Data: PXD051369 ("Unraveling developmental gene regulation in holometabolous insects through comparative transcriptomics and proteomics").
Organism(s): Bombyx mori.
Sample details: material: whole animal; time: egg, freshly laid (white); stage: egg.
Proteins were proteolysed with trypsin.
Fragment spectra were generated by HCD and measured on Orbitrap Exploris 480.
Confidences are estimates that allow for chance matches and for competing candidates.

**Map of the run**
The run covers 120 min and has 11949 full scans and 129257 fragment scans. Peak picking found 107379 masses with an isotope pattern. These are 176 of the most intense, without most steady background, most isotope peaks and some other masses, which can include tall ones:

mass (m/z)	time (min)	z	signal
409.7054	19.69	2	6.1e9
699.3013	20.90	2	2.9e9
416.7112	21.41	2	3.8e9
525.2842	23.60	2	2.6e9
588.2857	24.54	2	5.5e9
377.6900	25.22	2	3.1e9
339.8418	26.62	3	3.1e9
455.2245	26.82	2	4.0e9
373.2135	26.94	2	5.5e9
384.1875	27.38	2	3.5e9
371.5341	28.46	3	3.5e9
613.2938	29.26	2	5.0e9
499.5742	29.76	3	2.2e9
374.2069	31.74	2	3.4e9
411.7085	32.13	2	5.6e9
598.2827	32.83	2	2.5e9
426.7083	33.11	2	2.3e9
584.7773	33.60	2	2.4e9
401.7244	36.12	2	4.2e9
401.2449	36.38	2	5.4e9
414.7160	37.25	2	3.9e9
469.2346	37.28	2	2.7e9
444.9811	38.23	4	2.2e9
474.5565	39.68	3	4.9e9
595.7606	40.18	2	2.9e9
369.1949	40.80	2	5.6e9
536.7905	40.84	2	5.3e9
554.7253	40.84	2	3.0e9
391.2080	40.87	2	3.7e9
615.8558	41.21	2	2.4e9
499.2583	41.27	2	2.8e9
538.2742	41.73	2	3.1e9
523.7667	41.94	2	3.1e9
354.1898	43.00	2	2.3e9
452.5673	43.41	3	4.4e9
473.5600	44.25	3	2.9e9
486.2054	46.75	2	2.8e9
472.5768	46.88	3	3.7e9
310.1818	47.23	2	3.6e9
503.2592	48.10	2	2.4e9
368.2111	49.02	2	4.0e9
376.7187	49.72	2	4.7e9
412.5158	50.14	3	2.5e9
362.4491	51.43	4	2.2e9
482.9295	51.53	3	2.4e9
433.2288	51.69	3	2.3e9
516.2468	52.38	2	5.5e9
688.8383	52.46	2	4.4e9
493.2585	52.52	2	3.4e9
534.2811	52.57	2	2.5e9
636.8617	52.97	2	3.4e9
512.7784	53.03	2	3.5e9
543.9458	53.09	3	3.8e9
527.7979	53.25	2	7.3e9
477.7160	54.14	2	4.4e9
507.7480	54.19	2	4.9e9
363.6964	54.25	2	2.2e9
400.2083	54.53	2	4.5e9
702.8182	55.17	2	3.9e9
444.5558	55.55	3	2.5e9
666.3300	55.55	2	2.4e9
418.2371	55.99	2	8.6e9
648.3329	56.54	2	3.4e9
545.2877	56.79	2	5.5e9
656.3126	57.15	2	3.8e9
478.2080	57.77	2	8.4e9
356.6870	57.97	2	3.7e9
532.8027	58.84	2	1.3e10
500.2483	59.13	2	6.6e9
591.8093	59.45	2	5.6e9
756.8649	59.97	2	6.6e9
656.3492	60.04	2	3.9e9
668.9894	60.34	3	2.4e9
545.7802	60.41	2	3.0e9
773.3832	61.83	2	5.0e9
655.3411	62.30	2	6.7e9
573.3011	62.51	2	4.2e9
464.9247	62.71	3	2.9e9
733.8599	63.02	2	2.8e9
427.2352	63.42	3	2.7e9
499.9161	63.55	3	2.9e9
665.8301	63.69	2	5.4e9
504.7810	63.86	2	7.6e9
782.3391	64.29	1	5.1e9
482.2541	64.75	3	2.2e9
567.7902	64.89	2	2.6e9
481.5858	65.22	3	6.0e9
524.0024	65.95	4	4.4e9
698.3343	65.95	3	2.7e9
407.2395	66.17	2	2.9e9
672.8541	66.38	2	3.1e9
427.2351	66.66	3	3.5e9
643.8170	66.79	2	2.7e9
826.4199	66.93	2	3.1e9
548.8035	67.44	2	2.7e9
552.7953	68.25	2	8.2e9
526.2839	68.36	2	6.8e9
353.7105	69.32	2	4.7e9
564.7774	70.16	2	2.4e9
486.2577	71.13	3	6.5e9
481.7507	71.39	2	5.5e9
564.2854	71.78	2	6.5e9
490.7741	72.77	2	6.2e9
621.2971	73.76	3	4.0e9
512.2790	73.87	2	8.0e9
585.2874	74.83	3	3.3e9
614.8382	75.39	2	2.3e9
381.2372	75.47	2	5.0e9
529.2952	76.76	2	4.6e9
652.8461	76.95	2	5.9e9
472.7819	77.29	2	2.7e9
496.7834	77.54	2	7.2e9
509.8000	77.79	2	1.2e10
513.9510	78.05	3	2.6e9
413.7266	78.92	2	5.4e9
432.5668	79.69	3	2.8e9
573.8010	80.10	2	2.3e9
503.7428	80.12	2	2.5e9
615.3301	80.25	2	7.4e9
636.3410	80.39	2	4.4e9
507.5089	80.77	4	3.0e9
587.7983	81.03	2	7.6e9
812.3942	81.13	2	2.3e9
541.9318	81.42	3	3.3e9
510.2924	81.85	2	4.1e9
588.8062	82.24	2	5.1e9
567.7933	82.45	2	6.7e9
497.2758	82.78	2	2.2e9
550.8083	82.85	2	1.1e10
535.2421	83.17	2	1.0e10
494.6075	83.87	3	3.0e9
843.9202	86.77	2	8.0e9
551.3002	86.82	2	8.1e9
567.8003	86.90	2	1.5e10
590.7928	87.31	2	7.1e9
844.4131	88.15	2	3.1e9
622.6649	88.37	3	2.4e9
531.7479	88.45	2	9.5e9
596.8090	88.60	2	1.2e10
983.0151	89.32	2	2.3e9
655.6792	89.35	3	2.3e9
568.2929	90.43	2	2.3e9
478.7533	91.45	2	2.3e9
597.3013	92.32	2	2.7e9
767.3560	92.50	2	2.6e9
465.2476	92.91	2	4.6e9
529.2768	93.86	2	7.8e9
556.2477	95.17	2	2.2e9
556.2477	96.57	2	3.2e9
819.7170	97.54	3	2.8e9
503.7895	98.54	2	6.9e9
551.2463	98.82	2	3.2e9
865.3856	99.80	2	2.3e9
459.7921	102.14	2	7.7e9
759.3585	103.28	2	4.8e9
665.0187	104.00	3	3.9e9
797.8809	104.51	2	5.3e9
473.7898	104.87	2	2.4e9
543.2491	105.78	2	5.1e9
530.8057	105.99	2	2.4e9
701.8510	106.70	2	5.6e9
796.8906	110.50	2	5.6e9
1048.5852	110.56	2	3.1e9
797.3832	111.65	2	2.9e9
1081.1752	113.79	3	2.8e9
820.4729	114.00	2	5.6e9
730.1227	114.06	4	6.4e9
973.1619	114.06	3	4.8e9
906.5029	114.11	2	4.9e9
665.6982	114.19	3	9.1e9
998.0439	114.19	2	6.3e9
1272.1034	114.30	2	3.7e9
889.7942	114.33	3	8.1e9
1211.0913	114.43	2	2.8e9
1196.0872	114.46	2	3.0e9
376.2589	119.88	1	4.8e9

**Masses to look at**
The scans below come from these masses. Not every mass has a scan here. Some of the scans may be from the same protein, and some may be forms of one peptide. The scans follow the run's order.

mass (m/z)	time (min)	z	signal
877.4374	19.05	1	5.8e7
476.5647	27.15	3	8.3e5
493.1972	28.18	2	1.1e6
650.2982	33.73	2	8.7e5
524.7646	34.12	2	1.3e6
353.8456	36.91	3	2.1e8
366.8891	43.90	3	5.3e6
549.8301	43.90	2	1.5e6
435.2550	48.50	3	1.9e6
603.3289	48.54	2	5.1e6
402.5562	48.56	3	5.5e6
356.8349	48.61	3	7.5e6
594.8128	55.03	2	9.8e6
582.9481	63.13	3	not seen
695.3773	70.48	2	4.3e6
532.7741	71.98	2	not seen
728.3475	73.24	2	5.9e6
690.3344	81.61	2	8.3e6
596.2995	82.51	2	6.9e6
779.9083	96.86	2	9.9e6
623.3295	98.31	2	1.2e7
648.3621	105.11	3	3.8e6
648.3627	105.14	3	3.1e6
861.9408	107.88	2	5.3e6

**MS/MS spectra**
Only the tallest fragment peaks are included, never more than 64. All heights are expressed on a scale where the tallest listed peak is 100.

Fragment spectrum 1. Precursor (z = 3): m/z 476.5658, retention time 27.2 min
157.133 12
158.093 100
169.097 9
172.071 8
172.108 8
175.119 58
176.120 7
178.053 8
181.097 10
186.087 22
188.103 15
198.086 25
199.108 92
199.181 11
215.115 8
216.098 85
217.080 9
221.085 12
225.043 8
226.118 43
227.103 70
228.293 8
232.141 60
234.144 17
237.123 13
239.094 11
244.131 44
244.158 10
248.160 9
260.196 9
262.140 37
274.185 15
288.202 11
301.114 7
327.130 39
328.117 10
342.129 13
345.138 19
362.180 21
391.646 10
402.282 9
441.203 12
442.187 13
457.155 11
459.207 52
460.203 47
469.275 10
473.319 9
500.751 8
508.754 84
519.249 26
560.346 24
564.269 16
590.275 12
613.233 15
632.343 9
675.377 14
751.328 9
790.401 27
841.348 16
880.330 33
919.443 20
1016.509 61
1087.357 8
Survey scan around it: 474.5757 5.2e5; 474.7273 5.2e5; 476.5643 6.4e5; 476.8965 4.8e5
Call: NAPEPEDDSAVRK
P(correct): 0.99
Fragment assignments: 158.09 (a2); 186.09 (b2); 342.13 (int PED); 402.28 (y3); 457.16 (int PEDD); 473.32 (y4); 508.75 (y9^2); 560.35 (y5); 564.27 (y10-H2O^2); 675.38 (y6); 790.40 (y7); 919.44 (y8); 1016.51 (y9)

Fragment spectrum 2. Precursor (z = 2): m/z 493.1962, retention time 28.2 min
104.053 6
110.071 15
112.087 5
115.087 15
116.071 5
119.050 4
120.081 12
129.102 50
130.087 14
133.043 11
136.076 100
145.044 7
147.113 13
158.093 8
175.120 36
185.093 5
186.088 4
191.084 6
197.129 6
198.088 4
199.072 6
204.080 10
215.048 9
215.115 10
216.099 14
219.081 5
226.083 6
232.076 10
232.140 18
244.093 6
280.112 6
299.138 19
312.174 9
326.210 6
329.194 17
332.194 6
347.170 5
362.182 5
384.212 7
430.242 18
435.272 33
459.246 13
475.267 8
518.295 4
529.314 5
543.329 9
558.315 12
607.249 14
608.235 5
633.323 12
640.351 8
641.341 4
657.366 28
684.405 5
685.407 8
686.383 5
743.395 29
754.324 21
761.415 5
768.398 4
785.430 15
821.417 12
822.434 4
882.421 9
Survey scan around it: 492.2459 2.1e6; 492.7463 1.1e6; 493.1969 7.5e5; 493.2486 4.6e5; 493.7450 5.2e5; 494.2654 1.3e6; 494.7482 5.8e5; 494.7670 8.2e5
Call: AC(+57.02)FDC(+57.02)NAK
P(correct): 0.70
Fragment assignments: 120.08 (imm F); 129.10 (y1-H2O); 130.09 (y1-NH3); 133.04 (imm C(cam)); 147.11 (y1); 204.08 (a2); 232.08 (b2); 332.19 (y3); 607.25 (y5); 754.32 (y6)

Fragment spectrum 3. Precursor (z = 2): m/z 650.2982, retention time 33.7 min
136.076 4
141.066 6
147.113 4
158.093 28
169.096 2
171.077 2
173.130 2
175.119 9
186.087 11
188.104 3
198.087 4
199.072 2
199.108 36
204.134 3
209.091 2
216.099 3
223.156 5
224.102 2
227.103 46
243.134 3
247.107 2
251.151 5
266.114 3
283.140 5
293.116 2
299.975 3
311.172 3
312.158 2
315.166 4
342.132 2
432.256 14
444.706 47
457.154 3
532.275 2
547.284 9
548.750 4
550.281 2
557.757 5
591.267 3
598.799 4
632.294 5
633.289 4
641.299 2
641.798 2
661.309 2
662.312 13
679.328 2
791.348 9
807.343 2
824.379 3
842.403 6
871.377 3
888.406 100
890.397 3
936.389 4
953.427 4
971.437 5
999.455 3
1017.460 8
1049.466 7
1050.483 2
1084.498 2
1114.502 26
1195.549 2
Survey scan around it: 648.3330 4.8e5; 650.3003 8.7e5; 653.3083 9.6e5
Against scan 1, the neutral mass is about 128.09 Da lighter. The peaks in common include that scan's b2. Moved by the same mass: scan 1's y5 to 432.26 (y4 here), y6 to 547.28 (y5 here), y7 to 662.31 (y6 here), y8 to 791.35 (y7 here), y9 to 888.41 (y8 here).
Call: NAPEPEDDSAVR
P(correct): 0.90
Fragment assignments: 158.09 (a2); 169.10 (int AP); 175.12 (y1); 186.09 (b2); 199.11 (int PE-CO); 209.09 (int PE-H2O); 227.10 (int PE); 266.11 (b3-NH3); 283.14 (b3); 342.13 (int PED); 432.26 (y4); 444.71 (y8^2); 457.15 (int PEDD); 547.28 (y5); 548.75 (y10-H2O^2); 557.76 (y10^2); 662.31 (y6); 791.35 (y7); 871.38 (y8-NH3); 888.41 (y8); 1114.50 (y10)

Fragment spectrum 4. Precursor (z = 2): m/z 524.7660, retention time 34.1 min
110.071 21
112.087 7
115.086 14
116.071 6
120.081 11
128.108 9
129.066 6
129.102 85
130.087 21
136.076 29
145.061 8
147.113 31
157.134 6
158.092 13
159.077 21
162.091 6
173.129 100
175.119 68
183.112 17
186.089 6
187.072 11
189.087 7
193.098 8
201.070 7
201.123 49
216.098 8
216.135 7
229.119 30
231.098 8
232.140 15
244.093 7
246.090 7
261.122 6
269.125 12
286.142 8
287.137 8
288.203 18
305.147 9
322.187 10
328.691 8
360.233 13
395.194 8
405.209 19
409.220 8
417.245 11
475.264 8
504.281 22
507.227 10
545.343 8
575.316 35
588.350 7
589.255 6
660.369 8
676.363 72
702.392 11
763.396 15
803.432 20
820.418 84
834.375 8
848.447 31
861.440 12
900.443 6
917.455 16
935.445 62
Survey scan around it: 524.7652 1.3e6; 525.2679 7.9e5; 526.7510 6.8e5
Call: LDGSTAVTER
P(correct): 0.99
Fragment assignments: 112.09 (imm R-NH3); 158.09 (y1-NH3); 175.12 (y1); 201.12 (a2); 229.12 (b2); 286.14 (b3); 287.14 (y2-NH3); 405.21 (y3); 504.28 (y4); 575.32 (y5); 676.36 (y6); 763.40 (y7); 820.42 (y8); 935.45 (y9)

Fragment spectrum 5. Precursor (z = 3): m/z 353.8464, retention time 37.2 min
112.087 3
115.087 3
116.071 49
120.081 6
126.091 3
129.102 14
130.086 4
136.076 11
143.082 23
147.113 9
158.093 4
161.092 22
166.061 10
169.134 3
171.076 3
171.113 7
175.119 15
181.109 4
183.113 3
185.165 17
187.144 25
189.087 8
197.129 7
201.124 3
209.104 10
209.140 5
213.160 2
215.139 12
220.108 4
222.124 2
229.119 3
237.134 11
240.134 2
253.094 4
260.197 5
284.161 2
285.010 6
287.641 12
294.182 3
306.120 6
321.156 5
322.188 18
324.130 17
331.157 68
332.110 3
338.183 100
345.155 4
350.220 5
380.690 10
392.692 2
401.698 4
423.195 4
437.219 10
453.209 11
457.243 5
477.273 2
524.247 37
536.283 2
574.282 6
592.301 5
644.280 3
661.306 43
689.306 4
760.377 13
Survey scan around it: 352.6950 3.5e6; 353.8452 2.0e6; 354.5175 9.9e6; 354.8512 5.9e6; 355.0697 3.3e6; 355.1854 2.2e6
Call: HAIDSM(+15.99)KNK
P(correct): 0.90
Fragment assignments: 129.10 (y1-H2O); 130.09 (y1-NH3); 147.11 (y1); 181.11 (a2); 209.10 (b2); 322.19 (b3); 437.22 (b4); 524.25 (b5); 536.28 (y4)

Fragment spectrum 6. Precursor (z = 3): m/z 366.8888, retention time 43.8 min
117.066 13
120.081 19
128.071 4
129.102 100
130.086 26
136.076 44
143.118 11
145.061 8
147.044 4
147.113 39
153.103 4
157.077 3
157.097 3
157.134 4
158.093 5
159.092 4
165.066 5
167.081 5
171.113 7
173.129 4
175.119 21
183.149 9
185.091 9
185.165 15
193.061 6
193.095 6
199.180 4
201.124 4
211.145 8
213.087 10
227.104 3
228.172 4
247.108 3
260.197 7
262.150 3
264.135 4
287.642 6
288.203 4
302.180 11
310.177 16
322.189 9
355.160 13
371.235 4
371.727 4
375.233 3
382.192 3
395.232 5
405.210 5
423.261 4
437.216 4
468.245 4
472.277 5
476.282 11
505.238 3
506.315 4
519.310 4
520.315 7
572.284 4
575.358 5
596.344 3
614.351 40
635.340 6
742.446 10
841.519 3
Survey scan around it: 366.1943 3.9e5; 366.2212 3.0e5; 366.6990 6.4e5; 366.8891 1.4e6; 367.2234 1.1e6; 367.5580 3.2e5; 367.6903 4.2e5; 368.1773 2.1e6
Call: SGLVKPEQLK
P(correct): 0.99
Fragment assignments: 117.07 (a2); 129.10 (y1-H2O); 130.09 (y1-NH3); 145.06 (b2); 147.11 (y1); 260.20 (y2); 355.16 (int PEQ); 371.73 (y6^2); 468.25 (int PEQL); 506.32 (y9^2); 596.34 (y5-H2O); 614.35 (y5); 742.45 (y6); 841.52 (y7)

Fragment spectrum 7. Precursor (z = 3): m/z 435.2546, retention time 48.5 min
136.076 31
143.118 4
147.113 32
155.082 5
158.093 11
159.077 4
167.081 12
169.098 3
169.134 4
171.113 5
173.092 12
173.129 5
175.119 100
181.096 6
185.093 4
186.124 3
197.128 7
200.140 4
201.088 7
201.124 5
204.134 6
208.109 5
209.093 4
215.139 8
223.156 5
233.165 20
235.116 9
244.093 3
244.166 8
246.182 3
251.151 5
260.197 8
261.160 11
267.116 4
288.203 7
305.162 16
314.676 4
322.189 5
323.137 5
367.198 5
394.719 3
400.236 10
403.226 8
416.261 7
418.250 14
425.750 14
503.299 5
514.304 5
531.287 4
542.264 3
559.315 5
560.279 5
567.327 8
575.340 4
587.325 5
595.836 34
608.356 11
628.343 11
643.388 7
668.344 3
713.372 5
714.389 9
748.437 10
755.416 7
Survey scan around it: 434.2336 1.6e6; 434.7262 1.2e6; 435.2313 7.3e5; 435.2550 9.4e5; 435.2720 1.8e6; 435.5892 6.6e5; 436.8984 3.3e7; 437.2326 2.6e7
Call: LGQTRPVTIYR
P(correct): 0.98
Fragment assignments: 136.08 (imm Y); 143.12 (a2); 158.09 (y1-NH3); 171.11 (b2); 175.12 (y1); 503.30 (y8^2); 567.33 (y9^2); 587.33 (y10-NH3^2); 595.84 (y10^2); 748.44 (y6)

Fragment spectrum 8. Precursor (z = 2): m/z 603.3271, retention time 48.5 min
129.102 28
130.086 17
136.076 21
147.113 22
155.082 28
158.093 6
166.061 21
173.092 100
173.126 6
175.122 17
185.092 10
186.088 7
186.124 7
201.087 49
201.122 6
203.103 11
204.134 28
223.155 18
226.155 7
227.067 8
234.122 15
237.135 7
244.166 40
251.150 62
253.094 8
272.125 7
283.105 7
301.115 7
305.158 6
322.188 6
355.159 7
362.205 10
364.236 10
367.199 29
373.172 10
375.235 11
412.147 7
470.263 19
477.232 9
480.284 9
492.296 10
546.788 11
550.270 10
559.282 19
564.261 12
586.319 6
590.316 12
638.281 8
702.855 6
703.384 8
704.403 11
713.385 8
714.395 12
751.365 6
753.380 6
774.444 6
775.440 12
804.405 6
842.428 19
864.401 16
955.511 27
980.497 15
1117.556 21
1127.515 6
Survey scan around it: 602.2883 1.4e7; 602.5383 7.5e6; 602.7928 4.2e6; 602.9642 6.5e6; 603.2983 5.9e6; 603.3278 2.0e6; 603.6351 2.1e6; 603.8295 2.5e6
Call: LHIEATAPEPK
P(correct): 0.90
Fragment assignments: 129.10 (y1-H2O); 130.09 (y1-NH3); 147.11 (y1); 223.16 (a2); 226.16 (y2-H2O); 244.17 (y2); 251.15 (b2); 364.24 (b3); 373.17 (int EATA); 470.26 (y4); 546.79 (y10^2); 713.39 (y7); 842.43 (y8); 955.51 (y9)

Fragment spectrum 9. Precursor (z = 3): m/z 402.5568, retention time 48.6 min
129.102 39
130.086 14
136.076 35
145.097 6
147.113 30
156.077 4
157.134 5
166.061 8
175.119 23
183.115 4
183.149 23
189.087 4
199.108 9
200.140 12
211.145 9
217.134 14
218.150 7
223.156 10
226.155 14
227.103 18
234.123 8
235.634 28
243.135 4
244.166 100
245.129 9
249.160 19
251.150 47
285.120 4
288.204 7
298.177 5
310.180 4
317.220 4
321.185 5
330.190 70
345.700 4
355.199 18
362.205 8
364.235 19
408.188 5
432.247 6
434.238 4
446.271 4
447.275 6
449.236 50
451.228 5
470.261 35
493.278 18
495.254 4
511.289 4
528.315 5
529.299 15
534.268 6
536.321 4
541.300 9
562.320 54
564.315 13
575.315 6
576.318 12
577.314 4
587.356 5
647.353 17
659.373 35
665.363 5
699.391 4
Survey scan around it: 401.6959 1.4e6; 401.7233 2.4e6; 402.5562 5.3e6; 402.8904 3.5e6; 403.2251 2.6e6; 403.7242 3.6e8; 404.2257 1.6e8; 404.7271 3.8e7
The same neutral mass as scan 8, at another charge and at about the same time. The peaks in common include that scan's b2, b3, y1, y2 and y4.
Call: LHIEATAPEPK
P(correct): 0.99
Fragment assignments: 129.10 (y1-H2O); 130.09 (y1-NH3); 147.11 (y1); 223.16 (a2); 226.16 (y2-H2O); 235.63 (y4^2); 244.17 (y2); 251.15 (b2); 355.20 (y3-H2O); 364.24 (b3); 451.23 (int HIEA); 470.26 (y4); 493.28 (b4); 536.32 (a5); 541.30 (y5); 564.32 (b5); 647.35 (b6-H2O); 665.36 (b6)

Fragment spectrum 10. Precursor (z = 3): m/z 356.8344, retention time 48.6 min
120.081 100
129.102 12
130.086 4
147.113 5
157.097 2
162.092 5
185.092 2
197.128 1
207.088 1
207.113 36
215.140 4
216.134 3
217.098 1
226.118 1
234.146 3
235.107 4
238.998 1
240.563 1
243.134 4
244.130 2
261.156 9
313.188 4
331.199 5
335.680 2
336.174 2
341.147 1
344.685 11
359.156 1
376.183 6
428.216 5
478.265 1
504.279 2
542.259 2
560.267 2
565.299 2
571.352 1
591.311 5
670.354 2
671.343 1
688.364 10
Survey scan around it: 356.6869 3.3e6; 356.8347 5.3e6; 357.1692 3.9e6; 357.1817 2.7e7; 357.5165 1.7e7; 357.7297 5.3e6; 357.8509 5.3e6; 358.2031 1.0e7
Call: KDDSM(+15.99)EISK
P(correct): 0.75
Fragment assignments: 129.10 (y1-H2O); 130.09 (y1-NH3); 147.11 (y1); 216.13 (a2); 226.12 (b2-H2O); 234.15 (y2); 244.13 (b2); 341.15 (b3-H2O); 359.16 (b3)
Likely interfering peptide: FSFPSKDNK, 3+, precursor 357.18. Ions: 235.11 (b2); 261.16 (y2); 376.18 (y3); 504.28 (y4); 591.31 (y5); 688.36 (y6)

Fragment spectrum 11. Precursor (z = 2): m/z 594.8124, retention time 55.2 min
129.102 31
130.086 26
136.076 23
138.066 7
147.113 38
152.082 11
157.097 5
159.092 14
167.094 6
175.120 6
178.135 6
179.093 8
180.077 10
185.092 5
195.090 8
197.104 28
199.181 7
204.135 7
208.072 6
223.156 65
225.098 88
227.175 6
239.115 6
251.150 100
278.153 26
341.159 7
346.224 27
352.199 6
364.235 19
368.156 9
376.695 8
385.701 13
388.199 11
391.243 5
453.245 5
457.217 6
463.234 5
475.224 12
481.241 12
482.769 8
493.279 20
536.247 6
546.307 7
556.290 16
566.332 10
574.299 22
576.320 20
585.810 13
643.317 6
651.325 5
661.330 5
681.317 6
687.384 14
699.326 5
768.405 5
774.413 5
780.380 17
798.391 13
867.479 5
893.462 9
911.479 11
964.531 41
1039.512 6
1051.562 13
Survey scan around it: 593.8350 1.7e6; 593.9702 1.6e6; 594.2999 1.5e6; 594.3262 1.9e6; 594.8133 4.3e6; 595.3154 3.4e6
Call: unassigned

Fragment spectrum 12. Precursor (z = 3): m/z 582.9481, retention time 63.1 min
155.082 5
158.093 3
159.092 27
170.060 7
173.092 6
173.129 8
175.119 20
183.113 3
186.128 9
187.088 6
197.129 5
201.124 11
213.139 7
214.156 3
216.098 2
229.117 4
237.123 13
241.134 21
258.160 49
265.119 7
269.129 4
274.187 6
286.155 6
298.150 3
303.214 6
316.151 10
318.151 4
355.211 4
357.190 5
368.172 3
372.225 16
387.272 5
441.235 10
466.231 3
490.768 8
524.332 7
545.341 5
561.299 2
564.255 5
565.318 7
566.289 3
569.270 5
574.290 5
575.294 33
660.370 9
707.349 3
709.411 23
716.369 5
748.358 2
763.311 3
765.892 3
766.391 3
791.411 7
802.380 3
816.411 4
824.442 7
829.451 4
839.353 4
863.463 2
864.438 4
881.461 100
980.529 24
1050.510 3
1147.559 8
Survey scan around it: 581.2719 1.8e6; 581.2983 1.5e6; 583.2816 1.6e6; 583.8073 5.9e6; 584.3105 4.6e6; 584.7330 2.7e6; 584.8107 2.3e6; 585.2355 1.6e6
Call: EAYVHPC(+57.02)VMDELKR
P(correct): 0.90
Fragment assignments: 158.09 (y1-NH3); 173.09 (a2); 175.12 (y1); 303.21 (y2); 545.34 (y4); 574.29 (y9^2); 660.37 (y5); 791.41 (y6); 839.35 (b7-H2O); 1050.51 (y8); 1147.56 (y9)

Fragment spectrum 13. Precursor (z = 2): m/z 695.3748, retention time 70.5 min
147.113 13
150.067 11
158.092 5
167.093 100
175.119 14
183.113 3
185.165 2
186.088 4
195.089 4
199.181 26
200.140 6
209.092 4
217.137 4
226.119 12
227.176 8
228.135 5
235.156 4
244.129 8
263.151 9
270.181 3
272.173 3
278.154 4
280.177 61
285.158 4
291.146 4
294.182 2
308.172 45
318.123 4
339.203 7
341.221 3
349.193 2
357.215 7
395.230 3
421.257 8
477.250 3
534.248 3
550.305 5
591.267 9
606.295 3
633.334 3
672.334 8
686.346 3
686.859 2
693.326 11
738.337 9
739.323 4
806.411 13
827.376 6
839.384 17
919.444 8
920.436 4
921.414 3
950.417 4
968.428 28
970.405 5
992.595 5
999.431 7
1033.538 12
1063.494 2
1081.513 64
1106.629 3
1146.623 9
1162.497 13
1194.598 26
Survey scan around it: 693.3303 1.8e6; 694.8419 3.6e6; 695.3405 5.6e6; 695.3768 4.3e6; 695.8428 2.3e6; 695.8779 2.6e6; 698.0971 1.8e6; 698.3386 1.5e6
Call: DKLNLLSEQAMK
P(correct): 0.99
Fragment assignments: 147.11 (y1); 226.12 (b2-H2O); 244.13 (b2); 278.15 (y2); 339.20 (b3-H2O); 349.19 (y3); 357.22 (b3); 477.25 (y4); 606.30 (y5); 686.86 (p-NH3^2); 693.33 (y6); 806.41 (y7); 1033.54 (y9); 1146.62 (y10)

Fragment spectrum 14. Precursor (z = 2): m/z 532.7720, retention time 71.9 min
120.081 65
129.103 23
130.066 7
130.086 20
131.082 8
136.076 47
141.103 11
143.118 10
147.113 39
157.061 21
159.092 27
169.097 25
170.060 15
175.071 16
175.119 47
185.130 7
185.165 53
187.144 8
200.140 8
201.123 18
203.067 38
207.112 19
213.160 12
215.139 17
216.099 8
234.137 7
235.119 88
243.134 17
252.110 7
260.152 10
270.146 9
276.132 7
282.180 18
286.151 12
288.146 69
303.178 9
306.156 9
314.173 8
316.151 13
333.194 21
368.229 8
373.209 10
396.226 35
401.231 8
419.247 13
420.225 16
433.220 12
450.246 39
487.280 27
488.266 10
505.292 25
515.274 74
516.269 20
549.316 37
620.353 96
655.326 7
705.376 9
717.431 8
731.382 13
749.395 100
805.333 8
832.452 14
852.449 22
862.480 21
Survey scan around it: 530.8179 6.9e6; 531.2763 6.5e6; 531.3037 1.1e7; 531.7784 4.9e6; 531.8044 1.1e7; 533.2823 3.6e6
Call: SDIEAVFQR
P(correct): 0.99
Fragment assignments: 120.08 (imm F); 175.07 (a2); 175.12 (y1); 203.07 (b2); 286.15 (y2-NH3); 303.18 (y2); 314.17 (int IEA); 316.15 (b3); 433.22 (y3-NH3); 450.25 (y3); 549.32 (y4); 620.35 (y5); 731.38 (y6-H2O); 749.40 (y6); 862.48 (y7)

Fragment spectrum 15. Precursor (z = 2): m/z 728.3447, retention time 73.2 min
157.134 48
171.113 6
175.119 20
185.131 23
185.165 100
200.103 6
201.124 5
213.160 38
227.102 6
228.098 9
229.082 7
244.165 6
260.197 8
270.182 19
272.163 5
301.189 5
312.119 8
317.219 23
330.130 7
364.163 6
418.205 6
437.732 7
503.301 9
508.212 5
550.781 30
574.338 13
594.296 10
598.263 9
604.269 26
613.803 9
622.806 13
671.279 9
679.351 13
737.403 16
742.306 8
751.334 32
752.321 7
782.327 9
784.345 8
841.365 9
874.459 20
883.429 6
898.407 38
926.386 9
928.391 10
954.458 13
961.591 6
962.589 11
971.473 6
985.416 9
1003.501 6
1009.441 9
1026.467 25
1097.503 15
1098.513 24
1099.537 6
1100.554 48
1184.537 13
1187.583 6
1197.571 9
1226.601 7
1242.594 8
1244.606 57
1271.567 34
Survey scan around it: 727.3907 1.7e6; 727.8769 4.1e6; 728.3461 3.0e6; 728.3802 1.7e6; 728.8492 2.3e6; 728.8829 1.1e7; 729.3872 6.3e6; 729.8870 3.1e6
Call: AISSAQFFGEQDR
P(correct): 0.99
Fragment assignments: 157.13 (a2); 175.12 (y1); 185.13 (b2); 244.17 (a3); 272.16 (b3); 418.21 (y3); 604.27 (y5); 751.33 (y6); 898.41 (y7); 1009.44 (y8-NH3); 1026.47 (y8); 1097.50 (y9); 1184.54 (y10); 1271.57 (y11)
Likely interfering peptide: VIGSPEHYAWGIK, 2+, precursor 728.88. Ions: 213.16 (b2); 260.20 (y2); 270.18 (b3); 317.22 (y3); 503.30 (y4); 574.34 (y5); 737.40 (y6); 874.46 (y7); 883.43 (b8); 1003.50 (y8); 1100.55 (y9); 1187.58 (y10); 1197.57 (b11); 1244.61 (y11)

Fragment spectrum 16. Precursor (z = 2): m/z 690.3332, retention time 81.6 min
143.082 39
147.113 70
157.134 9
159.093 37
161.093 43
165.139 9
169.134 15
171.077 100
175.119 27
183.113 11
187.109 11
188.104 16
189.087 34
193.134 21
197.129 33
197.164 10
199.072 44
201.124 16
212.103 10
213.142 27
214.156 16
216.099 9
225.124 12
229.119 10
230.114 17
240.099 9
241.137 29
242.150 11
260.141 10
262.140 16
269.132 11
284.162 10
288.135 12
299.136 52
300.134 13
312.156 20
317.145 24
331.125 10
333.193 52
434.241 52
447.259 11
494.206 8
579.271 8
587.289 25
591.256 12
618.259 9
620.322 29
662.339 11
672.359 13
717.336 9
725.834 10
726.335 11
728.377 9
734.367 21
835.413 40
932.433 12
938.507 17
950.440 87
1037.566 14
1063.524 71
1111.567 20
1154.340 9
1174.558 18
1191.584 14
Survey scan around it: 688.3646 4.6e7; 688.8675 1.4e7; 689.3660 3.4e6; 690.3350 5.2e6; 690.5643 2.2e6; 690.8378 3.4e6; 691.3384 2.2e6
Call: STQLDTNWTWK
P(correct): 0.99
Fragment assignments: 147.11 (y1); 159.09 (imm W); 161.09 (a2); 171.08 (b2-H2O); 188.10 (int TN-CO); 189.09 (b2); 201.12 (int LD-CO); 212.10 (int TQ-H2O); 214.16 (int QL-CO); 216.10 (int TN); 229.12 (int LD); 230.11 (int TQ); 242.15 (int QL); 260.14 (int WT-CO); 288.14 (int WT); 299.14 (b3-H2O); 317.15 (b3); 331.13 (int DTN); 333.19 (y2); 434.24 (y3); 587.29 (y9-H2O^2); 620.32 (y4); 717.34 (y5-NH3); 734.37 (y5); 835.41 (y6); 932.43 (y7-H2O); 950.44 (y7); 1063.52 (y8); 1174.56 (y9-NH3); 1191.58 (y9)

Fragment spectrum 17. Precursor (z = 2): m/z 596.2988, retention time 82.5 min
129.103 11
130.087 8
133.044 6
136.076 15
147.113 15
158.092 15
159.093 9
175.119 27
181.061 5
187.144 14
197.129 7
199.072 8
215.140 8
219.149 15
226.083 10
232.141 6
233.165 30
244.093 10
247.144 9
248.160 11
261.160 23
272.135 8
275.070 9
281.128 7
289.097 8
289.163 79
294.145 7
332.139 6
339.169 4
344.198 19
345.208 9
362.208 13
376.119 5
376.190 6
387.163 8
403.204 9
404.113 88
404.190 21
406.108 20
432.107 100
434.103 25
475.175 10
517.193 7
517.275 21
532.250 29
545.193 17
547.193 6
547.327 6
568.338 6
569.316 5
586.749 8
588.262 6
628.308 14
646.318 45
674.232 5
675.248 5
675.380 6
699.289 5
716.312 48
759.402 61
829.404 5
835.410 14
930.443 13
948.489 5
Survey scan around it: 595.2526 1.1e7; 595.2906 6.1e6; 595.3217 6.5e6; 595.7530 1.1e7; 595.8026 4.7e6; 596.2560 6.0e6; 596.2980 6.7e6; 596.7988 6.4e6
Call: ENIC(+57.02)QWLTK
P(correct): 0.90
Fragment assignments: 129.10 (y1-H2O); 130.09 (y1-NH3); 133.04 (imm C(cam)); 147.11 (y1); 159.09 (imm W); 226.08 (b2-H2O); 244.09 (b2); 248.16 (y2); 339.17 (b3-H2O); 547.33 (y4); 675.38 (y5); 835.41 (y6); 948.49 (y7)

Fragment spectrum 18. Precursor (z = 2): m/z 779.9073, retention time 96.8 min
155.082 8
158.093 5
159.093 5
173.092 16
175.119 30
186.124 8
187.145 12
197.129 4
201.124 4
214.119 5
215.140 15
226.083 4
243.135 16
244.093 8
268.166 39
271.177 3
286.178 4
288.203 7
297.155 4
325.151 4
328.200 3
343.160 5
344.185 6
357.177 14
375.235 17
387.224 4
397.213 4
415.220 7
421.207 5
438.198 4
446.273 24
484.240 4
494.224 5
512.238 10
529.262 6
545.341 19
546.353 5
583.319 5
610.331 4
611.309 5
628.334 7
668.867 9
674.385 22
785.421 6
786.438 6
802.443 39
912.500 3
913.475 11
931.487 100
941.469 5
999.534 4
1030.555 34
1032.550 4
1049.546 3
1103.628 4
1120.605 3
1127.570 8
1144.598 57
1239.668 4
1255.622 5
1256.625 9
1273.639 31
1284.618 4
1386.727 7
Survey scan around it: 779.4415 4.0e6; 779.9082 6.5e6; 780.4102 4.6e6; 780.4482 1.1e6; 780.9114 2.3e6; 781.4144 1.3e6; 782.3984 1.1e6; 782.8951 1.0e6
Call: ATLENVEQEVASLR
P(correct): 0.99
Fragment assignments: 155.08 (b2-H2O); 158.09 (y1-NH3); 173.09 (b2); 175.12 (y1); 186.12 (int NV-CO); 187.15 (int TL-CO); 197.13 (int TL-H2O); 201.12 (int SL); 214.12 (int NV); 215.14 (int TL); 226.08 (int EN-H2O); 243.14 (int LE); 244.09 (int EN); 268.17 (b3-H2O); 271.18 (y2-NH3); 286.18 (b3); 288.20 (y2); 325.15 (int ENV-H2O); 343.16 (int ENV); 344.19 (int TLE); 357.18 (int LEN); 375.24 (y3); 387.22 (a4); 397.21 (b4-H2O); 415.22 (b4); 446.27 (y4); 512.24 (b5-NH3); 529.26 (b5); 545.34 (y5); 611.31 (b6-NH3); 628.33 (b6); 674.39 (y6); 785.42 (y7-NH3); 802.44 (y7); 913.48 (y8-H2O); 931.49 (y8); 1030.56 (y9); 1127.57 (y10-NH3); 1144.60 (y10); 1255.62 (y11-H2O); 1256.63 (y11-NH3); 1273.64 (y11); 1386.73 (y12)

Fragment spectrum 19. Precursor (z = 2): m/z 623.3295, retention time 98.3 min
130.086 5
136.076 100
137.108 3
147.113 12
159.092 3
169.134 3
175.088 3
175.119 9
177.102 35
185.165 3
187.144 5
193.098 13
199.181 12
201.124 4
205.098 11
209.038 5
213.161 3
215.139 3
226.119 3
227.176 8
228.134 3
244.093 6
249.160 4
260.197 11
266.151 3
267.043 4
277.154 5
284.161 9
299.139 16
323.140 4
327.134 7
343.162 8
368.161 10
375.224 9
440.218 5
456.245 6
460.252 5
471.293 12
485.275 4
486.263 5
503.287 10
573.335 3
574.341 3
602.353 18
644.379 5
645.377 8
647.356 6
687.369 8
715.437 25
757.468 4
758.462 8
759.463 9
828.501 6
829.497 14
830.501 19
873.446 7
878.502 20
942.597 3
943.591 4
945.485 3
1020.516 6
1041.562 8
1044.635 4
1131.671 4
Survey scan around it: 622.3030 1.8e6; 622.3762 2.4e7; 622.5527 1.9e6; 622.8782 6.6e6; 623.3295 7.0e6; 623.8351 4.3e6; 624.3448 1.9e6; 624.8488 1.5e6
Call: GFYYLVQDLK
P(correct): 0.99
Fragment assignments: 130.09 (y1-NH3); 136.08 (imm Y); 147.11 (y1); 177.10 (a2); 185.17 (int LV-CO); 205.10 (b2); 213.16 (int LV); 228.13 (int VQ); 244.09 (int QD); 249.16 (int YL-CO); 260.20 (y2); 277.15 (int YL); 299.14 (int YY-CO); 327.13 (int YY); 343.16 (int VQD); 368.16 (b3); 375.22 (y3); 440.22 (int YYL); 456.25 (int LVQD); 485.28 (y4-H2O); 503.29 (y4); 602.35 (y5); 715.44 (y6); 878.50 (y7); 1041.56 (y8)
Likely interfering peptide: ILFWSEPQVK, 2+, precursor 623.85. Ions: 227.18 (b2); 471.29 (y4); 647.36 (b5); 687.37 (y6); 873.45 (b7); 1020.52 (y8)

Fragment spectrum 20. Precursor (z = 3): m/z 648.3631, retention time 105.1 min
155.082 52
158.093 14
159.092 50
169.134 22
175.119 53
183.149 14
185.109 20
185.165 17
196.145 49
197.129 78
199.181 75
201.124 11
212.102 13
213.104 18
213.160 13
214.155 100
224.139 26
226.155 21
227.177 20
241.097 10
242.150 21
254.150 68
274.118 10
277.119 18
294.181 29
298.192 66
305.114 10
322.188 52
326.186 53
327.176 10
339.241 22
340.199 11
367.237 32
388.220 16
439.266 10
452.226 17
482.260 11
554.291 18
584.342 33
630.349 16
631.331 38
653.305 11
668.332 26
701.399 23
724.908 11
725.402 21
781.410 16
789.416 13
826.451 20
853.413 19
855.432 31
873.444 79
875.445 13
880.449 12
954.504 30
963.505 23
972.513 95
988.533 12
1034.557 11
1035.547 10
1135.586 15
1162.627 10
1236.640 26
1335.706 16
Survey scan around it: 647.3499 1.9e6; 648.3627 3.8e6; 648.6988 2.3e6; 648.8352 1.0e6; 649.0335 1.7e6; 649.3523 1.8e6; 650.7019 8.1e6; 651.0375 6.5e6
Call: QLPGVIVTTAHTGFNIFK
P(correct): 0.99
Fragment assignments: 214.16 (a2); 224.14 (b2-H2O); 242.15 (b2); 294.18 (y2); 482.26 (y8^2); 724.91 (y13^2); 725.40 (y6); 826.45 (y7); 963.51 (y8); 1034.56 (y9); 1135.59 (y10); 1236.64 (y11); 1335.71 (y12)

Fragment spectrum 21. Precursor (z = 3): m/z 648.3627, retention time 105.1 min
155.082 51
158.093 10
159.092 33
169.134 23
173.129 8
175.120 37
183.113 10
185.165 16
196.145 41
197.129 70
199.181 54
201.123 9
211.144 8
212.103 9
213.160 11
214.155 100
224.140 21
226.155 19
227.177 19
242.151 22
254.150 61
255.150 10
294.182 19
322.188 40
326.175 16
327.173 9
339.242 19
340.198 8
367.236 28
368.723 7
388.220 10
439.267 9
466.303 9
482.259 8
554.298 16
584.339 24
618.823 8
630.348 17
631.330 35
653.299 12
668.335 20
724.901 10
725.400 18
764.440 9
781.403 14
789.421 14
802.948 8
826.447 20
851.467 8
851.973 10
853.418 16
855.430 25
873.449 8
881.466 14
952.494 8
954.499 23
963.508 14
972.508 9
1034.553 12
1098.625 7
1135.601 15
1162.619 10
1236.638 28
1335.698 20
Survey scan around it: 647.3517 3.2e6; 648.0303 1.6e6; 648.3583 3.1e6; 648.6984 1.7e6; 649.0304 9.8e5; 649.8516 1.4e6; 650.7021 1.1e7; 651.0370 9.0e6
The same precursor as scan 20 and at about the same time. Shared peaks include scan 20's y7, y8, y8^2, y9, y10, y11, y12 and y13^2.
Call: QLPGVIVTTAHTGFNIFK
P(correct): 0.99
Fragment assignments: 214.16 (a2); 224.14 (b2-H2O); 242.15 (b2); 254.15 (int PGV); 294.18 (y2); 326.18 (y5-NH3^2); 367.24 (int LPGV); 466.30 (int PGVIV); 482.26 (y8^2); 618.82 (y11^2); 724.90 (y13^2); 725.40 (y6); 802.95 (y15^2); 826.45 (y7); 851.47 (y16^2); 851.97 (y16^2+i); 963.51 (y8); 1034.55 (y9); 1135.60 (y10); 1236.64 (y11); 1335.70 (y12)

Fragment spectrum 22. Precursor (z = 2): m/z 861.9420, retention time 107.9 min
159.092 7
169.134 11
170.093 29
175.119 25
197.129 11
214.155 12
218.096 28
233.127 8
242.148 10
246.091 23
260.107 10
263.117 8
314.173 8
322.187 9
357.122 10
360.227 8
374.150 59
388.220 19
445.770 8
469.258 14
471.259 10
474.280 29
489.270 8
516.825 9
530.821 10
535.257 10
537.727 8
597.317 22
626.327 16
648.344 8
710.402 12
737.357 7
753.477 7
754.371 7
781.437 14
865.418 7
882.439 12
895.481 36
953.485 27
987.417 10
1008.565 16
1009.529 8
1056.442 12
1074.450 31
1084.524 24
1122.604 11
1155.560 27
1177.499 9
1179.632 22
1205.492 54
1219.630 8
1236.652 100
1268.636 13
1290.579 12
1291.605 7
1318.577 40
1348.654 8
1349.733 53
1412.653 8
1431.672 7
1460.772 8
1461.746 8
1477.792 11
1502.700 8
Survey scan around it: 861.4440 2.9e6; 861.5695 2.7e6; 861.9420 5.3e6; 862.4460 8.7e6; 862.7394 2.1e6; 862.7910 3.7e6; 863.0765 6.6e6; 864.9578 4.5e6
Call: NMQLGGNINAIQFFR
P(correct): 0.99
Fragment assignments: 175.12 (y1); 218.10 (a2); 246.09 (b2); 260.11 (int MQ); 322.19 (y2); 357.12 (b3-NH3); 374.15 (b3); 469.26 (y3); 597.32 (y4); 710.40 (y5); 781.44 (y6); 895.48 (y7); 1008.57 (y8); 1122.60 (y9); 1179.63 (y10); 1219.63 (y11-NH3); 1236.65 (y11); 1349.73 (y12); 1460.77 (y13-NH3); 1477.79 (y13)

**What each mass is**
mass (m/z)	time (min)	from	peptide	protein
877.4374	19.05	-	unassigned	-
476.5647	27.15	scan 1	NAPEPEDDSAVRK	Arf-GAP domain-containing protein (A0A8R1WJT7)
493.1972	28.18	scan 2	AC(+57.02)FDC(+57.02)NAK (uncertain)	Arf-GAP domain-containing protein (A0A8R1WJT7), if the peptide is right
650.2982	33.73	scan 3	NAPEPEDDSAVR	Arf-GAP domain-containing protein (A0A8R1WJT7)
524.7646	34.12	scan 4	LDGSTAVTER	SWI/SNF-related matrix-associated actin-dependent regulator of chromatin subfamily A containing DEAD/H box 1 homolog (A0A8R2GBT2)
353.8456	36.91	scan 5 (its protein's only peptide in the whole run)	HAIDSM(+15.99)KNK	Alcohol dehydrogenase (A0A8R2AJJ1) (rests on one peptide)
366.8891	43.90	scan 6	SGLVKPEQLK	sui1
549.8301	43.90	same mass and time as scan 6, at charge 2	SGLVKPEQLK	sui1
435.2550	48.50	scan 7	LGQTRPVTIYR	SWI/SNF-related matrix-associated actin-dependent regulator of chromatin subfamily A containing DEAD/H box 1 homolog (A0A8R2GBT2)
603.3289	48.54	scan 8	LHIEATAPEPK	Arf-GAP domain-containing protein (A0A8R1WJT7)
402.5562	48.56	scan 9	LHIEATAPEPK	Arf-GAP domain-containing protein (A0A8R1WJT7)
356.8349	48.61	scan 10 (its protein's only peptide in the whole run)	KDDSM(+15.99)EISK (uncertain)	Uncharacterized protein (A0A8R2C5I5), if the peptide is right (rests on one peptide)
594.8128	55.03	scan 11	unassigned	-
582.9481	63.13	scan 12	EAYVHPC(+57.02)VMDELKR	Mago nashi (Q5I200)
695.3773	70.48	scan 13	DKLNLLSEQAMK	Arf-GAP domain-containing protein (A0A8R1WJT7)
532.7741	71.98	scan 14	SDIEAVFQR	Arf-GAP domain-containing protein (A0A8R1WJT7)
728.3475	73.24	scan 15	AISSAQFFGEQDR	Arf-GAP domain-containing protein (A0A8R1WJT7)
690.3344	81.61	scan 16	STQLDTNWTWK	Arf-GAP domain-containing protein (A0A8R1WJT7)
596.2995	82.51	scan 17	ENIC(+57.02)QWLTK	sui1
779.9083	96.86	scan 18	ATLENVEQEVASLR	Arf-GAP domain-containing protein (A0A8R1WJT7)
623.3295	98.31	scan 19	GFYYLVQDLK	Mago nashi (Q5I200)
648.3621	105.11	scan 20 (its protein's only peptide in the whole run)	QLPGVIVTTAHTGFNIFK	Glutamate-rich WD repeat-containing protein 1 (A0A8R2ASG4) (rests on one peptide)
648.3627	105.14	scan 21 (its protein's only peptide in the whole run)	QLPGVIVTTAHTGFNIFK	Glutamate-rich WD repeat-containing protein 1 (A0A8R2ASG4) (rests on one peptide)
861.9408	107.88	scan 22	NMQLGGNINAIQFFR	Arf-GAP domain-containing protein (A0A8R1WJT7)

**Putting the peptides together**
- Scans 1, 3, 8, 9, 13, 14, 15, 16, 18 and 22: 9 peptides of Arf-GAP domain-containing protein (101746692, A0A8R1WJT7). These scans cover residues 9-17, 66-76, 80-94, 117-128, 134-144, 256-269, 396-408 and 414-426 of its 503 residues. Scan 2 may belong here too.
- Scans 4 and 7: 2 peptides of SWI/SNF-related matrix-associated actin-dependent regulator of chromatin subfamily A containing DEAD/H box 1 homolog (A0A8R2GBT2). These scans cover residues 748-757 and 813-823 of its 877 residues.
- Scans 6 and 17: 2 peptides of Eukaryotic translation initiation factor eIF1 (sui1, Q6TAC3). These scans cover residues 88-106 of its 110 residues.
- Scans 12 and 19: 2 peptides of Mago nashi (733069, Q5I200). These scans cover residues 49-62 and 121-130 of its 146 residues.